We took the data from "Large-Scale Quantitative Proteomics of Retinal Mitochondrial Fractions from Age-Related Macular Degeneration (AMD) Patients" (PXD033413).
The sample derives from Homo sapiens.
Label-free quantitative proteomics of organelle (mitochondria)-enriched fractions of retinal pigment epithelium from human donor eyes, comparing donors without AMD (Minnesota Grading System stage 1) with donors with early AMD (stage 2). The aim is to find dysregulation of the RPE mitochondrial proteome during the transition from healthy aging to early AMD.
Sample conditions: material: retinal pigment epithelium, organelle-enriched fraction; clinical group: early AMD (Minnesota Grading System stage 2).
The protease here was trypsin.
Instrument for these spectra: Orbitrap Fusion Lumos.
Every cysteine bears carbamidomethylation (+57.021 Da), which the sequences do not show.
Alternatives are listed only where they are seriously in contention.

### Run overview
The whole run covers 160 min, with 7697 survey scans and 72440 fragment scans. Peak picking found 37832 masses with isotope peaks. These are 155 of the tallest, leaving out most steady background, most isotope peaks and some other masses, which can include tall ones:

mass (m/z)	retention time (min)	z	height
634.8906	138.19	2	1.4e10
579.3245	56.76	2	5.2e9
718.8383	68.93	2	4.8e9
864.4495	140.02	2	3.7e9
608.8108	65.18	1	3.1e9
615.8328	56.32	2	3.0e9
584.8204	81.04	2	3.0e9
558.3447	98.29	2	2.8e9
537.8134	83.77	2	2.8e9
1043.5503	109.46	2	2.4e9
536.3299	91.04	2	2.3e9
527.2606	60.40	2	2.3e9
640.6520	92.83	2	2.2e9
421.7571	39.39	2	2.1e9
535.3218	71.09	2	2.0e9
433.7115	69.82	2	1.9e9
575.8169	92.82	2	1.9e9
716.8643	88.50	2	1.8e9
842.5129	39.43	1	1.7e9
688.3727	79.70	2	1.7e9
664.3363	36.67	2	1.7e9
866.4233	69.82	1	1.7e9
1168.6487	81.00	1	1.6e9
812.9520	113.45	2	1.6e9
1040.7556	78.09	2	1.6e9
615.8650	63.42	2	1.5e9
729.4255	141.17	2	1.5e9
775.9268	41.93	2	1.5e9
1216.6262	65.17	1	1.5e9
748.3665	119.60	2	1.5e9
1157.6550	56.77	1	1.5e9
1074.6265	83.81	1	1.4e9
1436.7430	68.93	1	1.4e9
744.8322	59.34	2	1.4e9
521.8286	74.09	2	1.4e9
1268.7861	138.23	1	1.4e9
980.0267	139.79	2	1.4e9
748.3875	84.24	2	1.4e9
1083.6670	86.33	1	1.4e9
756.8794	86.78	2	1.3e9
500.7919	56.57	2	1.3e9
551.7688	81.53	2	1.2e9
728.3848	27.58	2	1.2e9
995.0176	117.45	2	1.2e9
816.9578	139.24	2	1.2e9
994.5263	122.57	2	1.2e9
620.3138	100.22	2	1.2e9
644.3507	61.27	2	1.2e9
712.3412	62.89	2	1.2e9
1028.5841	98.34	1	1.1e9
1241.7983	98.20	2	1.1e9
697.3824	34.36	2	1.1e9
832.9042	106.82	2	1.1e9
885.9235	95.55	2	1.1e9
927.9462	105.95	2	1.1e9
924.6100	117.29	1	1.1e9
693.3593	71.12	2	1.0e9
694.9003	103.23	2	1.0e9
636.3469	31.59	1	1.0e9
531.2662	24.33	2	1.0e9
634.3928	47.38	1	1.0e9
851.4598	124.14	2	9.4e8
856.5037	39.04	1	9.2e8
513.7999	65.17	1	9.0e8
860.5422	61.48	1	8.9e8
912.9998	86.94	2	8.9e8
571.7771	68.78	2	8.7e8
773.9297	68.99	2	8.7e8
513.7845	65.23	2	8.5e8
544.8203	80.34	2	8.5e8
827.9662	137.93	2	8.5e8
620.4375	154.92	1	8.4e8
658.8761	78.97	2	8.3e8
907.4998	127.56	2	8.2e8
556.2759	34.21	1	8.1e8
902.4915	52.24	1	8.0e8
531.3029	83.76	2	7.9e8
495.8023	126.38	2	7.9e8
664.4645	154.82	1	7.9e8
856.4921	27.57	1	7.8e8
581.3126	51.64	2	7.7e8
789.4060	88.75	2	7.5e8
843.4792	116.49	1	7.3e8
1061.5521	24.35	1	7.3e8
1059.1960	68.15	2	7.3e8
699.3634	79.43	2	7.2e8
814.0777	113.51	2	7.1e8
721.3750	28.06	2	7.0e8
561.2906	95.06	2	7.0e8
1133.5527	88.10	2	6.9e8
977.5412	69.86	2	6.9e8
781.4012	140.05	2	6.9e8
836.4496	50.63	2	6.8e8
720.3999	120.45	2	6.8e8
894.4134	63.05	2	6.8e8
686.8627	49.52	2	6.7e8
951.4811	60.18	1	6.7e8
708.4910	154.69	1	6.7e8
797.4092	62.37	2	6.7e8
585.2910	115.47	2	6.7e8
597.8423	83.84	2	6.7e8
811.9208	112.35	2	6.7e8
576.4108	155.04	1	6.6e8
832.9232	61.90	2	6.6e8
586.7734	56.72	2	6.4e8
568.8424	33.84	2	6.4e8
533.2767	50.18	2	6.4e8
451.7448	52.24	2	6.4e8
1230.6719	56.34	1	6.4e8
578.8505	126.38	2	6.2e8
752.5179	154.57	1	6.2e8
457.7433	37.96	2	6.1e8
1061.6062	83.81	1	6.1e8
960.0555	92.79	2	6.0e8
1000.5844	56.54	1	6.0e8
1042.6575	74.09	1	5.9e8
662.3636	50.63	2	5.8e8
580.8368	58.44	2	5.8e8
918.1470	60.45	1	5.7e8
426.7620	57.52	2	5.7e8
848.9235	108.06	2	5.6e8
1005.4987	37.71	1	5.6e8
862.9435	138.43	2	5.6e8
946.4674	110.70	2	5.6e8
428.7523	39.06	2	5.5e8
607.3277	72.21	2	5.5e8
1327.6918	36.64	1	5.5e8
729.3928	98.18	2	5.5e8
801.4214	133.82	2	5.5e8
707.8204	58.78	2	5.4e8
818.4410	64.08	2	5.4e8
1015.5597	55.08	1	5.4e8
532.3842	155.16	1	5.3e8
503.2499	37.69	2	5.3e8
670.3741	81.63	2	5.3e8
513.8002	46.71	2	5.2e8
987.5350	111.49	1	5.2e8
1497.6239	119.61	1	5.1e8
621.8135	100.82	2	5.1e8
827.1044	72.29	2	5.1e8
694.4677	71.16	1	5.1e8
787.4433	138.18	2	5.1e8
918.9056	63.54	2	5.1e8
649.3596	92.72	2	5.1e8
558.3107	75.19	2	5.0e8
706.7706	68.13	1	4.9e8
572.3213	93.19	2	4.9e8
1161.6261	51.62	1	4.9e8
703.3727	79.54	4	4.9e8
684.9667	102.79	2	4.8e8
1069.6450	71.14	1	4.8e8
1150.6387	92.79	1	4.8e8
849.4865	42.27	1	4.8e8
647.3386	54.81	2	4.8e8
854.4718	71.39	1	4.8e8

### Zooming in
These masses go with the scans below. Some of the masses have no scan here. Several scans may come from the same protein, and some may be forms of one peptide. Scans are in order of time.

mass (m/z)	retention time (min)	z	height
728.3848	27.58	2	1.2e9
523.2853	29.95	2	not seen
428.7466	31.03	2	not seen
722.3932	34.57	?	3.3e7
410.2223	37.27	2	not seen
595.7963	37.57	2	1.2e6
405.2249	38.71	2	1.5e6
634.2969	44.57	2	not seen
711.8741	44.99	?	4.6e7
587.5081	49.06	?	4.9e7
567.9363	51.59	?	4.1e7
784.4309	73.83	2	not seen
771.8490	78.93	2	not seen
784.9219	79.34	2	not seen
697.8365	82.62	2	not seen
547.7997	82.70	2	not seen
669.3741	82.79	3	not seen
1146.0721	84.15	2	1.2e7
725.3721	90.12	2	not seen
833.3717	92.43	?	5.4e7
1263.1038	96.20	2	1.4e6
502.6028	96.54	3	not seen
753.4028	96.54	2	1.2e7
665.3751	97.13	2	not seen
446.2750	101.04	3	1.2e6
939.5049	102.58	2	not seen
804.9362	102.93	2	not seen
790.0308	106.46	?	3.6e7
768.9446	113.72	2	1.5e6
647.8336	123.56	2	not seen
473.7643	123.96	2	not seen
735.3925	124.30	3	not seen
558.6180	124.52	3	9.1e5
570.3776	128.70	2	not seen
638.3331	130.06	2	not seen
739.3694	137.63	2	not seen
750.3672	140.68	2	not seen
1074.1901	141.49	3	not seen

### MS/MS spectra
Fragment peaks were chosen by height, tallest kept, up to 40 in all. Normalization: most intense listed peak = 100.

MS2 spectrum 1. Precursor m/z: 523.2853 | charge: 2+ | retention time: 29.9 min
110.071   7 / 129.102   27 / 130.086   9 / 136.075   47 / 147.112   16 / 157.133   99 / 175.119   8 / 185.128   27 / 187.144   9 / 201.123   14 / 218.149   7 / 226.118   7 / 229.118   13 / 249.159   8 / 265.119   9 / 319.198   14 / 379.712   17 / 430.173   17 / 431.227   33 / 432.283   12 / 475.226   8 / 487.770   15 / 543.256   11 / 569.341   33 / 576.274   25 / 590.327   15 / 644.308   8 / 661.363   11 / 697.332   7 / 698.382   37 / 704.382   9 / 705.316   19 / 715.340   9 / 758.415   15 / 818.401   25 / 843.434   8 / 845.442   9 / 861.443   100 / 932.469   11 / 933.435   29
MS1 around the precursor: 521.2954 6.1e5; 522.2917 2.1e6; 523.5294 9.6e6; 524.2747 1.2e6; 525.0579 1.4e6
Hits:
1) ALYEHLTAK (confidence 99%)
Fragment ions: 110.071 -> H immonium; 129.102 -> y1-H2O; 130.086 -> y1-NH3; 136.075 -> Y immonium; 147.112 -> y1; 157.133 -> a2; 185.128 -> b2; 201.123 -> y2-NH3; 218.149 -> y2; 319.198 -> y3; 430.173 -> int(YEH); 431.227 -> y7++; 432.283 -> y4; 487.770 -> y8++; 543.256 -> int(LYEH); 569.341 -> y5; 698.382 -> y6; 843.434 -> y7-H2O; 861.443 -> y7
Further peaks fit a co-eluting peptide: IDLETGENR [z=2] - 175.119 -> y1; 229.118 -> b2; 475.226 -> y4; 576.274 -> y5; 705.316 -> y6; 818.401 -> y7

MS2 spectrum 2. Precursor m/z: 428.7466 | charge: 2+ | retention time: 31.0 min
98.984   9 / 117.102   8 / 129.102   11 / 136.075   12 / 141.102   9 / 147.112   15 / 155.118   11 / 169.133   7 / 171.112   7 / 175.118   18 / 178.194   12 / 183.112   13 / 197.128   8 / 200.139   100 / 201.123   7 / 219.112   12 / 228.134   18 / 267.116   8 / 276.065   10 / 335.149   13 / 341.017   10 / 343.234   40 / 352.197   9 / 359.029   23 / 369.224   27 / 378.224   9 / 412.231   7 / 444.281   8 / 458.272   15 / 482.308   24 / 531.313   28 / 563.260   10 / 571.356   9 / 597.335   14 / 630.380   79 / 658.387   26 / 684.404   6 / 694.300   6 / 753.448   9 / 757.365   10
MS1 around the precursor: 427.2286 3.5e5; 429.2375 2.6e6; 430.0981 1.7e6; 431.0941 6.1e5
Hits:
1) TPSISPVR (confidence 95%)
Fragment ions: 171.112 -> a2; 175.118 -> y1; 378.224 -> y7++; 458.272 -> y4; 571.356 -> y5; 658.387 -> y6
Further peaks fit a co-eluting peptide: NIVSTPVK [z=2] - 147.112 -> y1; 228.134 -> b2; 343.234 -> y3; 444.281 -> y4; 531.313 -> y5; 630.380 -> y6

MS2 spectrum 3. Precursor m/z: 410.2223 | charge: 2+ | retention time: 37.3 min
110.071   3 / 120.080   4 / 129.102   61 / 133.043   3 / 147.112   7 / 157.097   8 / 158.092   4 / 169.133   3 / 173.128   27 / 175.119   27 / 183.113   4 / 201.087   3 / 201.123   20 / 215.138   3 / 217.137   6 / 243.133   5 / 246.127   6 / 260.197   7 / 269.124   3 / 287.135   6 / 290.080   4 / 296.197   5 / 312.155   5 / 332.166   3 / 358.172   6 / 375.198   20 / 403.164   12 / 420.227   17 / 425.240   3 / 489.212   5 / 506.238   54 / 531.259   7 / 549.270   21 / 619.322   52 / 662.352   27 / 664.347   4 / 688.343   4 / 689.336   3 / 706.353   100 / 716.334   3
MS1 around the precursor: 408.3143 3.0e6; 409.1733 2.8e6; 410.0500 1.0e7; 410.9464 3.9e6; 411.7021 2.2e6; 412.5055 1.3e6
Hits:
1) ISIMAER (confidence 99%)
Fragment ions: 158.092 -> y1-NH3; 173.128 -> a2; 175.119 -> y1; 183.113 -> b2-H2O; 201.087 -> int(AE); 201.123 -> b2; 287.135 -> y2-NH3; 296.197 -> b3-H2O; 332.166 -> int(SIM); 358.172 -> y3-NH3; 375.198 -> y3; 489.212 -> y4-NH3; 506.238 -> y4; 619.322 -> y5; 688.343 -> y6-H2O; 706.353 -> y6

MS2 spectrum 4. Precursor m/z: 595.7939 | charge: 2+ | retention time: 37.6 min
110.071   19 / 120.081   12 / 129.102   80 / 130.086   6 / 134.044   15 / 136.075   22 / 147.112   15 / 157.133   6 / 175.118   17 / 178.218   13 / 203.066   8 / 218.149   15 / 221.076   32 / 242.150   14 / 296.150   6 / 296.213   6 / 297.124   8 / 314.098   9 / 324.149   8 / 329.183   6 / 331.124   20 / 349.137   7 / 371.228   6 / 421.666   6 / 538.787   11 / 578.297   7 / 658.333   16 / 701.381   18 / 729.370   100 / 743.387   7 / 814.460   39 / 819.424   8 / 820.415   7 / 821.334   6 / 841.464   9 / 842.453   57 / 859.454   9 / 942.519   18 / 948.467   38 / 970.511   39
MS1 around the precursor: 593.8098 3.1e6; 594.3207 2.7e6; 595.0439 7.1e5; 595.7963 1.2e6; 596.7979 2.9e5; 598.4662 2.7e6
Hits:
1) IREGMAALQSD (confidence 99%)
Fragment ions: 134.044 -> y1; 203.066 -> y2-H2O; 221.076 -> y2; 329.183 -> int(LQS); 331.124 -> y3-H2O; 349.137 -> y3; 658.333 -> b6; 729.370 -> b7; 814.460 -> a8; 842.453 -> b8; 942.519 -> a9; 970.511 -> b9

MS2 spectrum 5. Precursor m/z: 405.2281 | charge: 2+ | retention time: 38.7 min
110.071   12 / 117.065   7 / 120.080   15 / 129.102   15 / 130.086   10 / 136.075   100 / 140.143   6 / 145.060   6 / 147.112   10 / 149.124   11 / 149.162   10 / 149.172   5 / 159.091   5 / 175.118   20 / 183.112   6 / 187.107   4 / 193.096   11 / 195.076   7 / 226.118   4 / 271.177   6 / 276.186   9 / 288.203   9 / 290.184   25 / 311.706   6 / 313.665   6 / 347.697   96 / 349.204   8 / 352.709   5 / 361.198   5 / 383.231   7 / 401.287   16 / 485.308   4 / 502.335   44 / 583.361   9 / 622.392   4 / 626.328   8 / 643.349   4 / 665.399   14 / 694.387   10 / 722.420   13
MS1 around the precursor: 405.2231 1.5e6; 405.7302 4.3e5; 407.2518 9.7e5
Hits:
1) SGYTLIR (confidence 99%)
Fragment ions: 117.065 -> a2; 136.075 -> Y immonium; 145.060 -> b2; 175.118 -> y1; 271.177 -> y2-NH3; 288.203 -> y2; 352.709 -> y6-H2O++; 401.287 -> y3; 485.308 -> y4-NH3; 502.335 -> y4; 665.399 -> y5; 722.420 -> y6

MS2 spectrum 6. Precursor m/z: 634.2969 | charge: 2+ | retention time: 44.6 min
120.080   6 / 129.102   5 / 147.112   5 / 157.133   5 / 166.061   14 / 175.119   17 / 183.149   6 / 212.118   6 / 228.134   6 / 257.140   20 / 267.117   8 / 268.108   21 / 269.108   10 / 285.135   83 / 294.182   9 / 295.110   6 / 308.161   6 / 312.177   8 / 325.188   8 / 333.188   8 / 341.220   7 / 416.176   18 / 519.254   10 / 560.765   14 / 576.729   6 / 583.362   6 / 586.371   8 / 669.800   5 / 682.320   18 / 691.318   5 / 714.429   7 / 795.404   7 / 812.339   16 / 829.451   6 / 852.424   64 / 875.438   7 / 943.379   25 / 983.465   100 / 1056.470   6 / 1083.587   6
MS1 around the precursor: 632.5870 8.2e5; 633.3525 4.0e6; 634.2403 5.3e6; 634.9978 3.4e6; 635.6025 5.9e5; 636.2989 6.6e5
Hits:
1) FHMGLYGETGR (confidence 99%)
Fragment ions: 120.080 -> F immonium; 175.119 -> y1; 257.140 -> a2; 269.108 -> int(HM); 285.135 -> b2; 333.188 -> y3; 416.176 -> b3; 519.254 -> y5; 560.765 -> y10++; 682.320 -> y6; 795.404 -> y7; 852.424 -> y8; 983.465 -> y9

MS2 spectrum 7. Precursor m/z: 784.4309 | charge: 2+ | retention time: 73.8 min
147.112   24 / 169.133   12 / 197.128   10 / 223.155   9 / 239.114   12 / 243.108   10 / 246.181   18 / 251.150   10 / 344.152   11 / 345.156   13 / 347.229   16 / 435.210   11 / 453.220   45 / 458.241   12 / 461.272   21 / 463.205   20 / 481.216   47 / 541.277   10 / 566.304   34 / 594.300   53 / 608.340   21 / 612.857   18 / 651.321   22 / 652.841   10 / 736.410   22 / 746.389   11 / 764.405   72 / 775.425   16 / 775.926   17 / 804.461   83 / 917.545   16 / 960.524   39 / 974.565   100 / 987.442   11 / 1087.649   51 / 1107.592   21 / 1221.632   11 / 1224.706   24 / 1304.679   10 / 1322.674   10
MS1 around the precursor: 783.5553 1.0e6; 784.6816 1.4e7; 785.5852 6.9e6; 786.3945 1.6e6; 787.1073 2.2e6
Hits:
1) GGQTHLGLPVFNTVK (confidence 99%)
Fragment ions: 147.112 -> y1; 169.133 -> int(PV-CO); 197.128 -> int(PV); 223.155 -> int(HL-CO); 239.114 -> int(TH); 243.108 -> b3; 246.181 -> y2; 251.150 -> int(HL); 344.152 -> b4; 347.229 -> y3; 453.220 -> a5; 458.241 -> int(PVFN); 461.272 -> y4; 463.205 -> b5-H2O; 481.216 -> b5; 566.304 -> a6; 594.300 -> b6; 608.340 -> y5; 612.857 -> y11++; 651.321 -> b7; 652.841 -> b13-H2O++; 736.410 -> a8; 746.389 -> b8-H2O; 764.405 -> b8; 775.425 -> precursor-H2O++; 775.926 -> precursor-H2O++ isotope; 804.461 -> y7; 917.545 -> y8; 960.524 -> b10; 974.565 -> y9; 1087.649 -> y10; 1107.592 -> b11; 1221.632 -> b12; 1224.706 -> y11; 1304.679 -> b13-H2O; 1322.674 -> b13

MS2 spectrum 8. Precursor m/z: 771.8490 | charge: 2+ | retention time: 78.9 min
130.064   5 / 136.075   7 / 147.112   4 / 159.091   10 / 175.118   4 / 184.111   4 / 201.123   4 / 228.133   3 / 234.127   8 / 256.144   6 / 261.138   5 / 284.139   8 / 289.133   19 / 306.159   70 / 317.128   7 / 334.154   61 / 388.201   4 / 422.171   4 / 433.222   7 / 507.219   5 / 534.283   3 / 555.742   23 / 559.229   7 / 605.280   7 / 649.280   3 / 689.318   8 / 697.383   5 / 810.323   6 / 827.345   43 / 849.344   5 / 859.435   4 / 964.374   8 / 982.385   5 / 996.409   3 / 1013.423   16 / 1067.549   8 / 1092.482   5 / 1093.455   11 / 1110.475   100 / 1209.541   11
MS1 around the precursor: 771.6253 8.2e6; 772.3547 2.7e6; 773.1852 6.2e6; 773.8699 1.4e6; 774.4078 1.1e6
Hits:
1) WFVPWGPNHCDK (confidence 99%)
Fragment ions: 147.112 -> y1; 159.091 -> W immonium; 256.144 -> int(PW-CO); 284.139 -> int(PW); 306.159 -> a2; 334.154 -> b2; 422.171 -> y3; 433.222 -> b3; 507.219 -> y8++; 555.742 -> y9++; 559.229 -> y4; 605.280 -> y10++; 689.318 -> int(PWGPNH); 810.323 -> y7-NH3; 827.345 -> y7; 1013.423 -> y8; 1093.455 -> y9-NH3; 1110.475 -> y9; 1209.541 -> y10

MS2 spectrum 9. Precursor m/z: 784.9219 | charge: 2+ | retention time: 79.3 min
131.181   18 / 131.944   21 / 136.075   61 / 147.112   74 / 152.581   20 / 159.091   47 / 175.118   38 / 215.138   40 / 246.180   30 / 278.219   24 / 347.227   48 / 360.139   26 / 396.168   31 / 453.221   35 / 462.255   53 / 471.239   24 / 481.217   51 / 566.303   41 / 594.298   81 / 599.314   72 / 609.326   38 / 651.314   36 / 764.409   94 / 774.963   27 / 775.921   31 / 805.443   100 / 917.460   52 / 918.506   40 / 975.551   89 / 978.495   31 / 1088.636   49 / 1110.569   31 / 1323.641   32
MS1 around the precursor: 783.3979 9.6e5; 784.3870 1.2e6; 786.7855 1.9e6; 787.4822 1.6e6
Against scan 7, the neutral mass is about 0.98 Da heavier. Recurring here: scan 7's b5, b6, b7, b8, y1, y2 and y3. Moved by the same mass: scan 7's y4 to 462.255, y5 to 609.326, y7 to 805.443, y9 to 975.551, y10 to 1088.636.
Hits:
1) GGQTHLGLPVFN(deam)TVK (confidence 99%)
Fragment ions: 147.112 -> y1; 246.180 -> y2; 347.227 -> y3; 453.221 -> a5; 462.255 -> y4; 481.217 -> b5; 566.303 -> a6; 594.298 -> b6; 609.326 -> y5; 651.314 -> b7; 764.409 -> b8; 775.921 -> precursor-H2O++; 805.443 -> y7; 975.551 -> y9; 1088.636 -> y10

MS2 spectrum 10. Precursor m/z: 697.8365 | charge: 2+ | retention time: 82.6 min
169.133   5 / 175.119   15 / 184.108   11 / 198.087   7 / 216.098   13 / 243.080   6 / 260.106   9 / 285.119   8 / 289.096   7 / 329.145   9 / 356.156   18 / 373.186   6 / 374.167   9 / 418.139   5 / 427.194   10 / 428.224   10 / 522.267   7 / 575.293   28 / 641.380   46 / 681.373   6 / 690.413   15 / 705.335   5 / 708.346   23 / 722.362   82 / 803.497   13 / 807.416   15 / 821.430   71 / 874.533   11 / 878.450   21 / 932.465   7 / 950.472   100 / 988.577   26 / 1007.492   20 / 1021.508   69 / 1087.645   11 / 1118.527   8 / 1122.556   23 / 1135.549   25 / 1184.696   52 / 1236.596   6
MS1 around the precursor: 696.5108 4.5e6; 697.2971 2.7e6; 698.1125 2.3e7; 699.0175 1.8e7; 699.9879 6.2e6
Hits:
1) ASNTAEVFFD(-h2o)GVR (confidence 85%)
2) other (confidence 15%)
Fragment ions: 175.119 -> y1; 198.087 -> int(NT-H2O); 216.098 -> int(NT); 356.156 -> b4-H2O; 374.167 -> b4; 427.194 -> b5-H2O; 428.224 -> y4; 575.293 -> y5; 705.335 -> y6-NH3; 722.362 -> y6; 821.430 -> y7; 932.465 -> y8-H2O; 950.472 -> y8; 1021.508 -> y9; 1122.556 -> y10; 1236.596 -> y11

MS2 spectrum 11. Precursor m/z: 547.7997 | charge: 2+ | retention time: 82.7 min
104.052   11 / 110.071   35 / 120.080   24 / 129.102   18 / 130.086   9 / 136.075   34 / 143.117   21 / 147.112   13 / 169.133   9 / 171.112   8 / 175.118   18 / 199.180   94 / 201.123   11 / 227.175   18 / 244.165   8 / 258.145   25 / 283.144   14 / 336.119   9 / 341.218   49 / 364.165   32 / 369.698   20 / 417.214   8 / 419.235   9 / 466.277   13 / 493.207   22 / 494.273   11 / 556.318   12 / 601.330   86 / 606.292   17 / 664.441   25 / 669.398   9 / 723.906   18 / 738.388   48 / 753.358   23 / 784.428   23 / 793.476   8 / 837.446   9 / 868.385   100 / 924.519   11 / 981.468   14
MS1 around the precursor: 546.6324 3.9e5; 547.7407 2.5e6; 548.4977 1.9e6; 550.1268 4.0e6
Hits:
1) SGLVHPELSR (confidence 80%)
2) other (confidence 20%)
Fragment ions: 110.071 -> H immonium; 175.118 -> y1; 258.145 -> b3; 369.698 -> y6++; 419.235 -> y7++; 466.277 -> a5; 494.273 -> b5; 601.330 -> y5; 738.388 -> y6

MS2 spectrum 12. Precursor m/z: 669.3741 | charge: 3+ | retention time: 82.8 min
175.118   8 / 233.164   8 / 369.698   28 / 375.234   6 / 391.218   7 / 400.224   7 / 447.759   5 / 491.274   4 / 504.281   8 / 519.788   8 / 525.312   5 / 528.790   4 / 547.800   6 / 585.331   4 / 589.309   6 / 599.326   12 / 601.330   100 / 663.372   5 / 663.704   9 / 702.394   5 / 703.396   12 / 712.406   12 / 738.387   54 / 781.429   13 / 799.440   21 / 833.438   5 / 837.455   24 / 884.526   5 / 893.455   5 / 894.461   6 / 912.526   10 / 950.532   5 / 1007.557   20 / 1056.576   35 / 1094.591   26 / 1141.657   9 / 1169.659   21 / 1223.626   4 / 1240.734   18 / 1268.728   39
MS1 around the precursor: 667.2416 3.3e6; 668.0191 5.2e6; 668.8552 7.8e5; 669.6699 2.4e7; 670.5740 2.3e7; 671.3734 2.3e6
Hits:
1) RAGLGSGLSLSGLVHPELSR (confidence 99%)
Fragment ions: 175.118 -> y1; 369.698 -> y6++; 375.234 -> y3; 391.218 -> b9-H2O++; 400.224 -> b9++; 447.759 -> b10-H2O++; 491.274 -> b11-H2O++; 504.281 -> y4; 519.788 -> b12-H2O++; 528.790 -> b12++; 547.800 -> y10++; 585.331 -> b13++; 599.326 -> b7; 601.330 -> y5; 663.372 -> precursor-H2O+++; 663.704 -> precursor-NH3+++; 703.396 -> b15++; 712.406 -> b8; 738.387 -> y6; 781.429 -> b9-H2O; 799.440 -> b9; 837.455 -> y7; 884.526 -> a10; 912.526 -> b10; 950.532 -> y8; 1007.557 -> y9; 1056.576 -> b12; 1094.591 -> y10; 1141.657 -> a13; 1169.659 -> b13; 1240.734 -> a14; 1268.728 -> b14

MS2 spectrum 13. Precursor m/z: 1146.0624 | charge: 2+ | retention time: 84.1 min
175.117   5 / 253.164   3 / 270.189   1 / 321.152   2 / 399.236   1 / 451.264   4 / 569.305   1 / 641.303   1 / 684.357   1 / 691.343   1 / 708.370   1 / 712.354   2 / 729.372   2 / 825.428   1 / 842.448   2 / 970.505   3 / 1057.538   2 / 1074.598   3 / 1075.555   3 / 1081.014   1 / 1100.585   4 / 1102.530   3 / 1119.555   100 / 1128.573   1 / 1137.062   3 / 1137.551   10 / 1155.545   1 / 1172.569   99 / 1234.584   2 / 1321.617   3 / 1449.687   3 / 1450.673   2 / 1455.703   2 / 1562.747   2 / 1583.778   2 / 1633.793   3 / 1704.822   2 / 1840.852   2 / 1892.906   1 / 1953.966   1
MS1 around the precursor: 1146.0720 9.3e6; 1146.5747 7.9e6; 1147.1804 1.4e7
Relative to scan 4, this peptide measures about 1100.54 Da heavier. The peaks in common include that scan's b7, b8 and b9. Moved by the same mass: scan 4's y1 to 1234.584 (y9 here), y2 to 1321.617 (y10 here), y3 to 1449.687 (y11 here).
Hits:
1) IREGMAALQSDPWQQELYR (confidence 99%)
Fragment ions: 175.117 -> y1; 253.164 -> b2-NH3; 270.189 -> b2; 321.152 -> y2-NH3; 399.236 -> b3; 451.264 -> y3; 641.303 -> b6-NH3; 691.343 -> y5-NH3; 708.370 -> y5; 712.354 -> b7-NH3; 729.372 -> b7; 825.428 -> b8-NH3; 842.448 -> b8; 970.505 -> b9; 1057.538 -> b10; 1081.014 -> y18-NH3++; 1102.530 -> y8-NH3; 1119.555 -> y8; 1137.062 -> precursor-H2O++; 1137.551 -> precursor-NH3++; 1155.545 -> b11-NH3; 1172.569 -> b11; 1234.584 -> y9; 1321.617 -> y10; 1449.687 -> y11; 1455.703 -> b13; 1562.747 -> y12; 1583.778 -> b14; 1633.793 -> y13; 1704.822 -> y14; 1840.852 -> b16; 1892.906 -> y16; 1953.966 -> b17

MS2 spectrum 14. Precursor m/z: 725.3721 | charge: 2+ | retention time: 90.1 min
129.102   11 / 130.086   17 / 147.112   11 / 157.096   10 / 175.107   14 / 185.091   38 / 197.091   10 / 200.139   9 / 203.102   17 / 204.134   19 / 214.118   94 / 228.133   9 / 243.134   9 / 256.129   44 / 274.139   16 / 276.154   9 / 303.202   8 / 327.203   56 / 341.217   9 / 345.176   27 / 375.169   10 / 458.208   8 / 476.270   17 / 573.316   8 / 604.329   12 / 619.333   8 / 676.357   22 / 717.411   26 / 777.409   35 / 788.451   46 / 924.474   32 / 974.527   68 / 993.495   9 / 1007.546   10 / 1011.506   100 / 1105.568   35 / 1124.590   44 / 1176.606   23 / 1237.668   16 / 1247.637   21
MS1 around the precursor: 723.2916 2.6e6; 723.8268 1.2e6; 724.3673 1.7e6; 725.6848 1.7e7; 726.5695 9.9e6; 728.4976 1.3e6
Hits:
1) TTAAMWALQTVEK (confidence 99%)
Fragment ions: 129.102 -> y1-H2O; 130.086 -> y1-NH3; 147.112 -> y1; 175.107 -> a2; 185.091 -> b2-H2O; 203.102 -> b2; 256.129 -> b3-H2O; 274.139 -> b3; 276.154 -> y2; 345.176 -> b4; 375.169 -> int(TAAM); 458.208 -> b5-H2O; 476.270 -> y4; 604.329 -> y5; 717.411 -> y6; 788.451 -> y7; 974.527 -> y8; 1105.568 -> y9; 1176.606 -> y10; 1247.637 -> y11
Further peaks fit a co-eluting peptide: VNLLSFTGSTQVGK [z=2] - 204.134 -> y2; 214.118 -> b2; 303.202 -> y3; 327.203 -> b3; 676.357 -> y7; 777.409 -> y8; 924.474 -> y9; 1011.506 -> y10; 1124.590 -> y11; 1237.668 -> y12

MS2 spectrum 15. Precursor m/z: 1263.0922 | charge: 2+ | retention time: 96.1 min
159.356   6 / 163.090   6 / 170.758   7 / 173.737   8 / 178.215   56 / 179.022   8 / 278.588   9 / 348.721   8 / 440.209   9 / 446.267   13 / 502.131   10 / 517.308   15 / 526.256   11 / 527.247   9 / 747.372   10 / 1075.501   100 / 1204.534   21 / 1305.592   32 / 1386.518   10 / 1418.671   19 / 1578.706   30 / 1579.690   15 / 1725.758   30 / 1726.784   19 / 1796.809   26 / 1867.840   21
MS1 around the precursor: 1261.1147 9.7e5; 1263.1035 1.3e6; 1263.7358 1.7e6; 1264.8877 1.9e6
Hits:
1) LASGETVAAFCLTEPSSGS(fo)DAASIR (confidence 20%)
2) LASGETVAAFCLTEPSS(fo)GSDAASIR (confidence 10%)
3) LASGETVAAFCLTEPS(fo)SGSDAASIR (confidence 10%)
4) other (confidence 60%)
Fragment ions under the best match: 440.209 -> b5-H2O; 446.267 -> y4; 517.308 -> y5; 747.372 -> y7; 1075.501 -> y11; 1204.534 -> y12; 1305.592 -> y13; 1418.671 -> y14; 1578.706 -> y15; 1725.758 -> y16; 1796.809 -> y17; 1867.840 -> y18

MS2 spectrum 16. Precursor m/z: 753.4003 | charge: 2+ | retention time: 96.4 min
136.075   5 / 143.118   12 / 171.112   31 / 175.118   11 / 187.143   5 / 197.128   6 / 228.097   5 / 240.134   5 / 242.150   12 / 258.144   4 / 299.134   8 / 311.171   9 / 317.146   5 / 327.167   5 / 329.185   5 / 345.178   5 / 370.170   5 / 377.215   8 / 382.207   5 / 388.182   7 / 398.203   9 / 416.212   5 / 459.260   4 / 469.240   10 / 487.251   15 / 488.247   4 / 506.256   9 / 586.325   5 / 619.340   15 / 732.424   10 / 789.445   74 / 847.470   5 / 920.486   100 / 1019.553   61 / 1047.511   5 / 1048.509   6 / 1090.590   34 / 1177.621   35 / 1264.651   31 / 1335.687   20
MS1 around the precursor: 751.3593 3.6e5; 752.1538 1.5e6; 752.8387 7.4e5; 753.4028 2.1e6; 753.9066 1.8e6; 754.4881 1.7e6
Hits:
1) VAASSAVMGLIETTR (confidence 99%)
Fragment ions: 143.118 -> a2; 171.112 -> b2; 175.118 -> y1; 240.134 -> int(SAV-H2O); 242.150 -> b3; 258.144 -> int(SAV); 311.171 -> b4-H2O; 317.146 -> int(AASS); 329.185 -> b4; 345.178 -> int(SSAV); 377.215 -> y3; 398.203 -> b5-H2O; 416.212 -> b5; 469.240 -> b6-H2O; 487.251 -> b6; 488.247 -> y4-H2O; 506.256 -> y4; 619.340 -> y5; 732.424 -> y6; 789.445 -> y7; 920.486 -> y8; 1019.553 -> y9; 1090.590 -> y10; 1177.621 -> y11; 1264.651 -> y12; 1335.687 -> y13

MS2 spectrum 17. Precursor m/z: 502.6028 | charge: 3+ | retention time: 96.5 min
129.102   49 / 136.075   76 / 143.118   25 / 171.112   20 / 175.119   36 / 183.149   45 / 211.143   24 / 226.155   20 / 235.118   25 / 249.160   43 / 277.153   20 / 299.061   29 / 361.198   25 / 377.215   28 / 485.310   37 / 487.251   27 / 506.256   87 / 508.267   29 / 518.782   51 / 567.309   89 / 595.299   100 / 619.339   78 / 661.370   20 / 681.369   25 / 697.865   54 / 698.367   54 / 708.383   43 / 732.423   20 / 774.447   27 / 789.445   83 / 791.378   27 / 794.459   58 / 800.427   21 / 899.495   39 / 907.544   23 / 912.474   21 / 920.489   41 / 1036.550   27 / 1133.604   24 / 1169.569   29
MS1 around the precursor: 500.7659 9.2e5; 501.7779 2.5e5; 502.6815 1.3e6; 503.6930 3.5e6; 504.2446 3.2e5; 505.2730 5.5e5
The same neutral mass as scan 16, at another charge and at about the same time. The peaks in common include that scan's b6, y1, y3, y4, y5, y6, y7 and y8.
Hits:
1) VAASSAVMGLIETTR (confidence 99%)
Fragment ions: 143.118 -> a2; 171.112 -> b2; 175.119 -> y1; 377.215 -> y3; 487.251 -> b6; 506.256 -> y4; 619.339 -> y5; 732.423 -> y6; 789.445 -> y7; 920.489 -> y8

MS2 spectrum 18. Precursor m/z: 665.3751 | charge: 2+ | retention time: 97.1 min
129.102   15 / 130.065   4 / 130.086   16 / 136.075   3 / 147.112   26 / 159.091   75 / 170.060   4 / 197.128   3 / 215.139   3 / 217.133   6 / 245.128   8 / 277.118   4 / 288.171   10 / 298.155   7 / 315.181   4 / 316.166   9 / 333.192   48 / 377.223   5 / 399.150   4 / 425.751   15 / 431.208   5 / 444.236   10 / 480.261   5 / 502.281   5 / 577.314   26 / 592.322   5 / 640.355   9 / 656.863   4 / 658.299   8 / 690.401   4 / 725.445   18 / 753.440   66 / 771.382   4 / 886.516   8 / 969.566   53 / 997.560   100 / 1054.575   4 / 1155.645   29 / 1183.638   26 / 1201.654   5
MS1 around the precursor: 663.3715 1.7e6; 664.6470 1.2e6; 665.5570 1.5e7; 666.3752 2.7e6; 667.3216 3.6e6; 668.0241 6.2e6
Hits:
1) WTRPVLPFWK (confidence 99%)
Fragment ions: 129.102 -> y1-H2O; 130.086 -> y1-NH3; 147.112 -> y1; 159.091 -> W immonium; 197.128 -> int(PV); 217.133 -> int(PF-CO); 245.128 -> int(PF); 315.181 -> y2-H2O; 316.166 -> y2-NH3; 333.192 -> y2; 377.223 -> b6++; 425.751 -> b7++; 431.208 -> int(PFW); 444.236 -> b3; 480.261 -> y3; 577.314 -> y4; 592.322 -> b9++; 640.355 -> b5; 656.863 -> precursor-NH3++; 690.401 -> y5; 725.445 -> a6; 753.440 -> b6; 886.516 -> y7; 969.566 -> a8; 997.560 -> b8; 1155.645 -> a9; 1183.638 -> b9

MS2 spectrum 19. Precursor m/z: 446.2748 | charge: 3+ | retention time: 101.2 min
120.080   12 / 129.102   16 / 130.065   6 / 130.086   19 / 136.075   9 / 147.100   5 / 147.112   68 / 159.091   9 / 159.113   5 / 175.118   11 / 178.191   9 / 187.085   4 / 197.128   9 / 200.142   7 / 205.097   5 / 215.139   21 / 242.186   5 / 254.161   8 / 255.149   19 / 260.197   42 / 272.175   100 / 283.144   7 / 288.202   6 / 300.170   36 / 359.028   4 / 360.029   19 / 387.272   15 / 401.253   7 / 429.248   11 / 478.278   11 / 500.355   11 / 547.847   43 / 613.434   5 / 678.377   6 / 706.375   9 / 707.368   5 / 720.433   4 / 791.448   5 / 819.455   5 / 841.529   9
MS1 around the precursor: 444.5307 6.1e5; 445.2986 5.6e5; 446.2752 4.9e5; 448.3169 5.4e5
Hits:
1) ELPRPMLLVLR (confidence 99%)
Fragment ions: 175.118 -> y1; 215.139 -> a2; 288.202 -> y2; 387.272 -> y3; 478.278 -> b4-H2O; 500.355 -> y4; 547.847 -> y9++; 613.434 -> y5; 706.375 -> b6-H2O; 819.455 -> b7-H2O; 841.529 -> y7

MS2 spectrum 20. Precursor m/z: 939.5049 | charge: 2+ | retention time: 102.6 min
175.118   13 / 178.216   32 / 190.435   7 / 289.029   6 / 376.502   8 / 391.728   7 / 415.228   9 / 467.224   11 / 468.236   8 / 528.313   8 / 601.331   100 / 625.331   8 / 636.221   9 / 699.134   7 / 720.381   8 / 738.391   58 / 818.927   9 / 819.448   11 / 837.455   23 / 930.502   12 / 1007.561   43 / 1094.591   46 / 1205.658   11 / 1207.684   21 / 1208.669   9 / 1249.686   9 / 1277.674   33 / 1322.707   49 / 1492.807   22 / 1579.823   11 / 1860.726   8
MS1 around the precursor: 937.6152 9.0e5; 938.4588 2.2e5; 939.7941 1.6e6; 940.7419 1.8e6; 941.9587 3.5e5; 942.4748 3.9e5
Against scan 12, the neutral mass is about 128.11 Da lighter. Shared peaks include scan 12's y1, y5, y6, y7, y9 and y10.
Hits:
1) AGLGSGLS(fo)LSGLVHPELSR (confidence 90%)
Fragment ions: 175.118 -> y1; 601.331 -> y5; 720.381 -> y6-H2O; 738.391 -> y6; 818.927 -> y16++; 819.448 -> y7-H2O; 837.455 -> y7; 930.502 -> precursor-H2O++; 1007.561 -> y9; 1094.591 -> y10; 1207.684 -> y11; 1249.686 -> a14; 1277.674 -> b14; 1322.707 -> y12; 1492.807 -> y14; 1579.823 -> y15

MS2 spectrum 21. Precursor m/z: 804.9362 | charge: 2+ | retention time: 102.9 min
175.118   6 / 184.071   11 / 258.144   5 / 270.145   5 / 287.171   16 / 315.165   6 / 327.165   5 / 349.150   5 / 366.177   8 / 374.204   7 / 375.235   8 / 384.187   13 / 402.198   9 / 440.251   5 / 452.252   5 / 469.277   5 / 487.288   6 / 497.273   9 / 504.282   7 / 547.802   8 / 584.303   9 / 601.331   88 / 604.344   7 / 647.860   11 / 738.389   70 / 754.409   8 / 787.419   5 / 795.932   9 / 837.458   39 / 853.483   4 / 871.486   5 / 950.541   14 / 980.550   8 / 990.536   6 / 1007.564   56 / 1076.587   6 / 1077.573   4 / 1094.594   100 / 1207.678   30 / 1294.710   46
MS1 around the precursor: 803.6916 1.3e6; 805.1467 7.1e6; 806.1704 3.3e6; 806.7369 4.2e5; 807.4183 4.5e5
Compared with scan 12, the neutral mass is about 397.24 Da lighter. Shared peaks include scan 12's y4, y5, y6, y7, y8, y9, y10 and y10++. Moved by the same mass: that scan's b8 to 315.165 (b4 here), b9 to 402.198 (b5 here), b14 to 871.486 (b10 here).
Hits:
1) GSGLSLSGLVHPELSR (confidence 99%)
Fragment ions: 175.118 -> y1; 184.071 -> b3-H2O; 258.144 -> int(SGL); 287.171 -> a4; 315.165 -> b4; 374.204 -> a5; 375.235 -> y3; 384.187 -> b5-H2O; 402.198 -> b5; 497.273 -> b6-H2O; 504.282 -> y4; 547.802 -> y10++; 584.303 -> b7-H2O; 601.331 -> y5; 604.344 -> y11++; 647.860 -> y12++; 738.389 -> y6; 754.409 -> b9-H2O; 795.932 -> precursor-H2O++; 837.458 -> y7; 853.483 -> b10-H2O; 871.486 -> b10; 950.541 -> y8; 990.536 -> b11-H2O; 1007.564 -> y9; 1076.587 -> y10-H2O; 1077.573 -> y10-NH3; 1094.594 -> y10; 1207.678 -> y11; 1294.710 -> y12

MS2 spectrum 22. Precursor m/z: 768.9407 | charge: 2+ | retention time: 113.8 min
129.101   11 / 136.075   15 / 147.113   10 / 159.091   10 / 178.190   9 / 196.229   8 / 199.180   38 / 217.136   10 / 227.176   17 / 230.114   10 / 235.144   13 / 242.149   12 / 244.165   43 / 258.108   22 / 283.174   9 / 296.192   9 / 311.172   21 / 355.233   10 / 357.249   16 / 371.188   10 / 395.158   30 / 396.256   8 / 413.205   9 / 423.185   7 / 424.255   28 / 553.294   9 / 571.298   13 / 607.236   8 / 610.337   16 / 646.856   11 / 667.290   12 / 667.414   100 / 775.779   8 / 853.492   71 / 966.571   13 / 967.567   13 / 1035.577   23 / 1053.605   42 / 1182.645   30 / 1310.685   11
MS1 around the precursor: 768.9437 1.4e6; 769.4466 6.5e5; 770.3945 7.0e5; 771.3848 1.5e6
Hits:
1) LLQESIWPGGVLPK (confidence 99%)
Fragment ions: 129.101 -> y1-H2O; 147.113 -> y1; 159.091 -> W immonium; 199.180 -> a2; 227.176 -> b2; 230.114 -> int(QE-CO); 242.149 -> int(LQ); 244.165 -> y2; 258.108 -> int(QE); 311.172 -> int(PGGV); 355.233 -> b3; 357.249 -> y3; 424.255 -> int(PGGVL); 553.294 -> b5-H2O; 571.298 -> b5; 646.856 -> y12-H2O++; 667.414 -> y7; 853.492 -> y8; 966.571 -> y9; 967.567 -> y9 isotope; 1053.605 -> y10; 1182.645 -> y11

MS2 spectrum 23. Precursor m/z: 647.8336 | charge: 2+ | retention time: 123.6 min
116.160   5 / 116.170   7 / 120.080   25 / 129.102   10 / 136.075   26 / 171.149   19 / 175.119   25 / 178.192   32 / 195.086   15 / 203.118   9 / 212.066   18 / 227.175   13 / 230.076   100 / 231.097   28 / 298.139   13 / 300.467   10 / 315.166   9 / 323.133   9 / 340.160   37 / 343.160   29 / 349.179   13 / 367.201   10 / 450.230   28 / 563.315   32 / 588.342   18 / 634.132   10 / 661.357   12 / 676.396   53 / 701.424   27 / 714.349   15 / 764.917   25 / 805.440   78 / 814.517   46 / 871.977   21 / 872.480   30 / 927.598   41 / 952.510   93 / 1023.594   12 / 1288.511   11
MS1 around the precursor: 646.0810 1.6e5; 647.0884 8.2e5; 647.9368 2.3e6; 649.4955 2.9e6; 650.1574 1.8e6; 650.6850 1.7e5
Hits:
1) DNLFEIITSSR (confidence 99%)
Fragment ions: 120.080 -> F immonium; 175.119 -> y1; 212.066 -> b2-H2O; 227.175 -> int(II); 230.076 -> b2; 315.166 -> a3; 343.160 -> b3; 349.179 -> y3; 450.230 -> y4; 563.315 -> y5; 676.396 -> y6; 714.349 -> b6-H2O; 805.440 -> y7; 952.510 -> y8

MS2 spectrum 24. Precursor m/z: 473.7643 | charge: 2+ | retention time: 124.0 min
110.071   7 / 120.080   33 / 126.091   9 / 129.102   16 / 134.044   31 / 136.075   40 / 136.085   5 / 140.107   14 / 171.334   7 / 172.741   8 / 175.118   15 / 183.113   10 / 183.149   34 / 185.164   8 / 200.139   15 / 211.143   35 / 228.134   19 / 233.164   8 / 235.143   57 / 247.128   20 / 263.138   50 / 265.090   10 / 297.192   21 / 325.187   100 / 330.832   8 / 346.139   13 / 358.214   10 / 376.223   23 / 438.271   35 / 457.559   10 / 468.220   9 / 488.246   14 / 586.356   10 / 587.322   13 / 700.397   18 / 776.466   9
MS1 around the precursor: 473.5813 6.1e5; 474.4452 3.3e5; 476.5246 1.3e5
Hits:
1) YPNLVLLD (confidence 98%)
Fragment ions: 134.044 -> y1; 136.075 -> Y immonium; 247.128 -> y2; 488.246 -> b4; 587.322 -> b5; 700.397 -> b6

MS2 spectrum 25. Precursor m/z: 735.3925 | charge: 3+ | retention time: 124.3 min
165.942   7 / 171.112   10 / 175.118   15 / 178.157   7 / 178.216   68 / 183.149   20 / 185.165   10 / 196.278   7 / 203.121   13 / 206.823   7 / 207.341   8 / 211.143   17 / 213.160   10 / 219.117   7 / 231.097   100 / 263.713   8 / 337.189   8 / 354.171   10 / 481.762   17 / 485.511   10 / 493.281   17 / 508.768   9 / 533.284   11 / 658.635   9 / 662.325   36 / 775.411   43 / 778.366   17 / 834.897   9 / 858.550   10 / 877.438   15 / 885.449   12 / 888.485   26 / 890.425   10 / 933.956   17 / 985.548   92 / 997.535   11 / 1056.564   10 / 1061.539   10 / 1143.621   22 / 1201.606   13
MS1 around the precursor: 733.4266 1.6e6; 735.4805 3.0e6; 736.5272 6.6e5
Hits:
1) LGPQMHVNLASAPLLEQVMR (confidence 98%)
Fragment ions: 171.112 -> b2; 175.118 -> y1; 183.149 -> int(PL-CO); 203.121 -> y3++; 211.143 -> int(PL); 493.281 -> y8++; 533.284 -> y4; 662.325 -> y5; 775.411 -> y6; 877.438 -> b8; 888.485 -> y7; 985.548 -> y8; 1061.539 -> b10; 1143.621 -> y10; 1201.606 -> b12-H2O

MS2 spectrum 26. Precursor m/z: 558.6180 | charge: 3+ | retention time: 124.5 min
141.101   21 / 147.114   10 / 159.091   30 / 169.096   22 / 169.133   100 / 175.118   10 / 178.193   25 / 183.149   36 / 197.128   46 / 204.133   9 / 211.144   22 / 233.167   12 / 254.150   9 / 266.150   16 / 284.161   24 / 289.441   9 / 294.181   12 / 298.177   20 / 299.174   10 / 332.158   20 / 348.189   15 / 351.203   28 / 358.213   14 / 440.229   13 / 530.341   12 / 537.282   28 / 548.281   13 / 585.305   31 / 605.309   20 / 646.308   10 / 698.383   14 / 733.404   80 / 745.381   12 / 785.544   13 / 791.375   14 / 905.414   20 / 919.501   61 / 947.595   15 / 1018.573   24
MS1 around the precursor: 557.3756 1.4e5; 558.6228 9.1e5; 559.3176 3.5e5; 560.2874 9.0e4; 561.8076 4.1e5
Hits:
1) RYLDGWNAIFSFGK (confidence 99%)
Fragment ions: 147.114 -> y1; 159.091 -> W immonium; 204.133 -> y2; 348.189 -> int(IFS); 351.203 -> y3; 548.281 -> b4; 585.305 -> y5; 605.309 -> b5; 698.383 -> y6; 791.375 -> b6; 905.414 -> b7

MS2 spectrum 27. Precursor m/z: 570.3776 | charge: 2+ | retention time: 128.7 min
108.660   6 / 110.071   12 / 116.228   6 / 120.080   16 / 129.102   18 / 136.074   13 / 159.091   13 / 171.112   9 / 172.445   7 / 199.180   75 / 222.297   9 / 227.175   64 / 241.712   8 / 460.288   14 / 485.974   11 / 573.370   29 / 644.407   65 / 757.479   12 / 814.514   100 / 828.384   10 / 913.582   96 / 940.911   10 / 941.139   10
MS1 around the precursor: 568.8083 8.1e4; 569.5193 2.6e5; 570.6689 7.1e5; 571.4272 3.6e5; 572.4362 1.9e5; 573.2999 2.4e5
Hits:
1) LLVGLALATLR (confidence 99%)
Fragment ions: 171.112 -> int(GL); 199.180 -> a2; 227.175 -> b2; 460.288 -> y4; 573.370 -> y5; 644.407 -> y6; 814.514 -> y8; 913.582 -> y9

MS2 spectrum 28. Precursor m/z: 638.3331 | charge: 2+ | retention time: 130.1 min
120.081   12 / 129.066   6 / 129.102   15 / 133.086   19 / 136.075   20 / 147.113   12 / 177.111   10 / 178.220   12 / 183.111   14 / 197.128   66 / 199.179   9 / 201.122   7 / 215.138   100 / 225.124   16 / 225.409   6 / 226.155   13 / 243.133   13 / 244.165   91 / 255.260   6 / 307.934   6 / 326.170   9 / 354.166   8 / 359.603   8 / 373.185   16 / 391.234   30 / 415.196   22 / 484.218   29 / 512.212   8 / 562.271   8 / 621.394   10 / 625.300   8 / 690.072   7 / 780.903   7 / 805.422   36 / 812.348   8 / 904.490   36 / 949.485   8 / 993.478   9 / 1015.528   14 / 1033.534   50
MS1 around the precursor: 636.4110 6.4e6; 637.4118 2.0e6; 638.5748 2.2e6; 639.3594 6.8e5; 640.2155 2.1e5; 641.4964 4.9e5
Hits:
1) EIEVD(-h2o)GFLFPK (confidence 85%)
2) other (confidence 15%)
Fragment ions: 120.081 -> F immonium; 129.102 -> y1-H2O; 147.113 -> y1; 215.138 -> a2; 225.124 -> b2-H2O; 226.155 -> y2-H2O; 243.133 -> b2; 244.165 -> y2; 354.166 -> b3-H2O; 391.234 -> y3; 415.196 -> int(D(-h2o)GFL); 805.422 -> y7; 904.490 -> y8; 1015.528 -> y9-H2O; 1033.534 -> y9

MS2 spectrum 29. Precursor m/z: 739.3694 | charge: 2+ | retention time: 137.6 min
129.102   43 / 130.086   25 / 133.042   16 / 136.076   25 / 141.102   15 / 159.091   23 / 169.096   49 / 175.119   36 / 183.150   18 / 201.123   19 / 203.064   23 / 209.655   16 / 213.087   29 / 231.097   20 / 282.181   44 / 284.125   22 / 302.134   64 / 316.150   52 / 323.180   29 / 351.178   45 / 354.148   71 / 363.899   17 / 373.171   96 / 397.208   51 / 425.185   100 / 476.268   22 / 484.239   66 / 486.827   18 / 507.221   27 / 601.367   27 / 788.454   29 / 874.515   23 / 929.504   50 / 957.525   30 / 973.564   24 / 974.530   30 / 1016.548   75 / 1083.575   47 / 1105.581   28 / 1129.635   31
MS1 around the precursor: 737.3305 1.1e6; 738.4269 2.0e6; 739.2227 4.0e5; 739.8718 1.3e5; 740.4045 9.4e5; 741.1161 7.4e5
Compared with scan 14, this peptide measures about 27.99 Da heavier. Recurring here: scan 14's y4, y7, y8 and y9. Moved by the same mass: that scan's b2 to 231.097, b3 to 302.134, b4 to 373.171.
Hits:
1) (fo)-TTAAMWALQTVEK (confidence 50%)
2) TT(fo)AAMWALQTVEK (confidence 20%)
3) T(fo)TAAMWALQTVEK (confidence 20%)
Fragment ions under the best match: 129.102 -> y1-H2O; 130.086 -> y1-NH3; 159.091 -> W immonium; 213.087 -> b2-H2O; 231.097 -> b2; 284.125 -> b3-H2O; 302.134 -> b3; 373.171 -> b4; 476.268 -> y4; 788.454 -> y7; 974.530 -> y8; 1105.581 -> y9

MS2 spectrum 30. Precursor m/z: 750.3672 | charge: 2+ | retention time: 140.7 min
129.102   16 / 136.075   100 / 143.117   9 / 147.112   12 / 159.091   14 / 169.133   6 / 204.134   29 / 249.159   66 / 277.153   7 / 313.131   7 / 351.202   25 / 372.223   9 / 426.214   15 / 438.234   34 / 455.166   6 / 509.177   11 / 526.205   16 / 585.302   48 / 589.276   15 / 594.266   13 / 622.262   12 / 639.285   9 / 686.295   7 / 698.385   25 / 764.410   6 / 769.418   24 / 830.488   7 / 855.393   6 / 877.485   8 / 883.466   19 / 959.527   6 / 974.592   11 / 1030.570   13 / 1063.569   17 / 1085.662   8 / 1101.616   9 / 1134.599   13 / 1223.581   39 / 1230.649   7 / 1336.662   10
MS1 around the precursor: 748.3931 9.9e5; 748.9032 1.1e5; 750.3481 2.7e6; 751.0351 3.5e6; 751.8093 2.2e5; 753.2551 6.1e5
Compared with scan 26, the neutral mass is about 174.11 Da lighter. The peaks in common include that scan's y1, y2, y3, y5 and y6.
Hits:
1) YLD(-h2o)GWNAIFSFGK (confidence 85%)
2) other (confidence 15%)
Fragment ions: 129.102 -> y1-H2O; 136.075 -> Y immonium; 147.112 -> y1; 159.091 -> W immonium; 204.134 -> y2; 249.159 -> a2; 277.153 -> b2; 351.202 -> y3; 438.234 -> y4; 455.166 -> int(D(-h2o)GWN); 585.302 -> y5; 698.385 -> y6; 769.418 -> y7; 883.466 -> y8; 1223.581 -> y11; 1336.662 -> y12

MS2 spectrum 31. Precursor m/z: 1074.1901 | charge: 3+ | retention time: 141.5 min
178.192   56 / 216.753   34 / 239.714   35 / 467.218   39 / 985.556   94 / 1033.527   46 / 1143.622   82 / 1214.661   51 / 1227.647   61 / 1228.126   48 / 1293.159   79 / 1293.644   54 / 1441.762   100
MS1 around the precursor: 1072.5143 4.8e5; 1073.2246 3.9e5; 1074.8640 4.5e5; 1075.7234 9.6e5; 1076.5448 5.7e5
Hits:
1) YGPMWMSYLGPQMHVNLASAPLLEQVMR with an M+1 precursor (confidence 60%)
2) other (confidence 40%)
Fragment ions: 985.556 -> y8; 1143.622 -> y10; 1214.661 -> y11; 1227.647 -> y22++; 1293.159 -> y23++

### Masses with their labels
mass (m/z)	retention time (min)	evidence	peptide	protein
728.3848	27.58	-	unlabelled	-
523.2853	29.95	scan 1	ALYEHLTAK	LRPPRC
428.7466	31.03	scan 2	TPSISPVR	CTNND2
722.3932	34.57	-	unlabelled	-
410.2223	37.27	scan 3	ISIMAER	LRPPRC
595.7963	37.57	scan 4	IREGMAALQSD	ACADVL
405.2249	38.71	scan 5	SGYTLIR	ATP6V0A2
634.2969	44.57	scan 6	FHMGLYGETGR	TEX264
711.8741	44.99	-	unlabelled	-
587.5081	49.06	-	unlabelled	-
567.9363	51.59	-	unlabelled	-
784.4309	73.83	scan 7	GGQTHLGLPVFNTVK	SUCLG1
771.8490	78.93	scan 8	WFVPWGPNHCDK	WLS
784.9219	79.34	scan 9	GGQTHLGLPVFN(deam)TVK	SUCLG1
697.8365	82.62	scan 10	ASNTAEVFFD(-h2o)GVR	ACADVL
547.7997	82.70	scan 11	SGLVHPELSR (uncertain)	ACADVL, if the peptide is right
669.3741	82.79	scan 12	RAGLGSGLSLSGLVHPELSR	ACADVL
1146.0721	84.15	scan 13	IREGMAALQSDPWQQELYR	ACADVL
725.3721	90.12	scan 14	TTAAMWALQTVEK	TMEM205
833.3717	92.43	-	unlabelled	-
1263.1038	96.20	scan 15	LASGETVAAFCLTEPSSGS(fo)DAASIR (only a guess)	ACADVL, if the peptide is right
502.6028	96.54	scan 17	VAASSAVMGLIETTR	ECHDC2
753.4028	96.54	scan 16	VAASSAVMGLIETTR	ECHDC2
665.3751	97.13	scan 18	WTRPVLPFWK	CYP27A1
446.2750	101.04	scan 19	ELPRPMLLVLR	ADCK5
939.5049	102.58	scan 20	AGLGSGLS(fo)LSGLVHPELSR	ACADVL
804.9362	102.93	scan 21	GSGLSLSGLVHPELSR	ACADVL
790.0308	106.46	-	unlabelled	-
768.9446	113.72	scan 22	LLQESIWPGGVLPK	SNX19
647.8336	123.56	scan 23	DNLFEIITSSR	PLEKHA2
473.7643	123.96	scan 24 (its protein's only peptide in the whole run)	YPNLVLLD	GLIPR1 (rests on one peptide)
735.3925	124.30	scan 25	LGPQMHVNLASAPLLEQVMR	CYP27A1
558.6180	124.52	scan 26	RYLDGWNAIFSFGK	CYP27A1
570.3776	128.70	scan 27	LLVGLALATLR	TMEM175
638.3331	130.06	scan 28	EIEVD(-h2o)GFLFPK	CYP27A1
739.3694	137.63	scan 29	(fo)-TTAAMWALQTVEK (site uncertain)	TMEM205
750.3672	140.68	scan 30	YLD(-h2o)GWNAIFSFGK	CYP27A1
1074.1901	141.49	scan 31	YGPMWMSYLGPQMHVNLASAPLLEQVMR with an M+1 precursor (uncertain)	CYP27A1, if the peptide is right

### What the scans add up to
- Scans 1 and 3: 2 peptides of Leucine-rich PPR motif-containing protein, mitochondrial (LRPPRC, P42704). These scans cover residues 1237-1243 and 1339-1347 of its 1394 residues.
- Scans 4, 10, 12, 13, 20 and 21: 6 peptides of Very long-chain specific acyl-CoA dehydrogenase, mitochondrial (ACADVL, P49748). These scans cover residues 304-316, 512-531 and 614-632 of its 655 residues. Scans 11 and 15 may belong here too.
- Scans 18, 25, 26, 28 and 30: 5 peptides of Sterol 26-hydroxylase, mitochondrial (CYP27A1, Q02318). These scans cover residues 100-119, 260-283 and 410-420 of its 531 residues. Scan 31 may belong here too.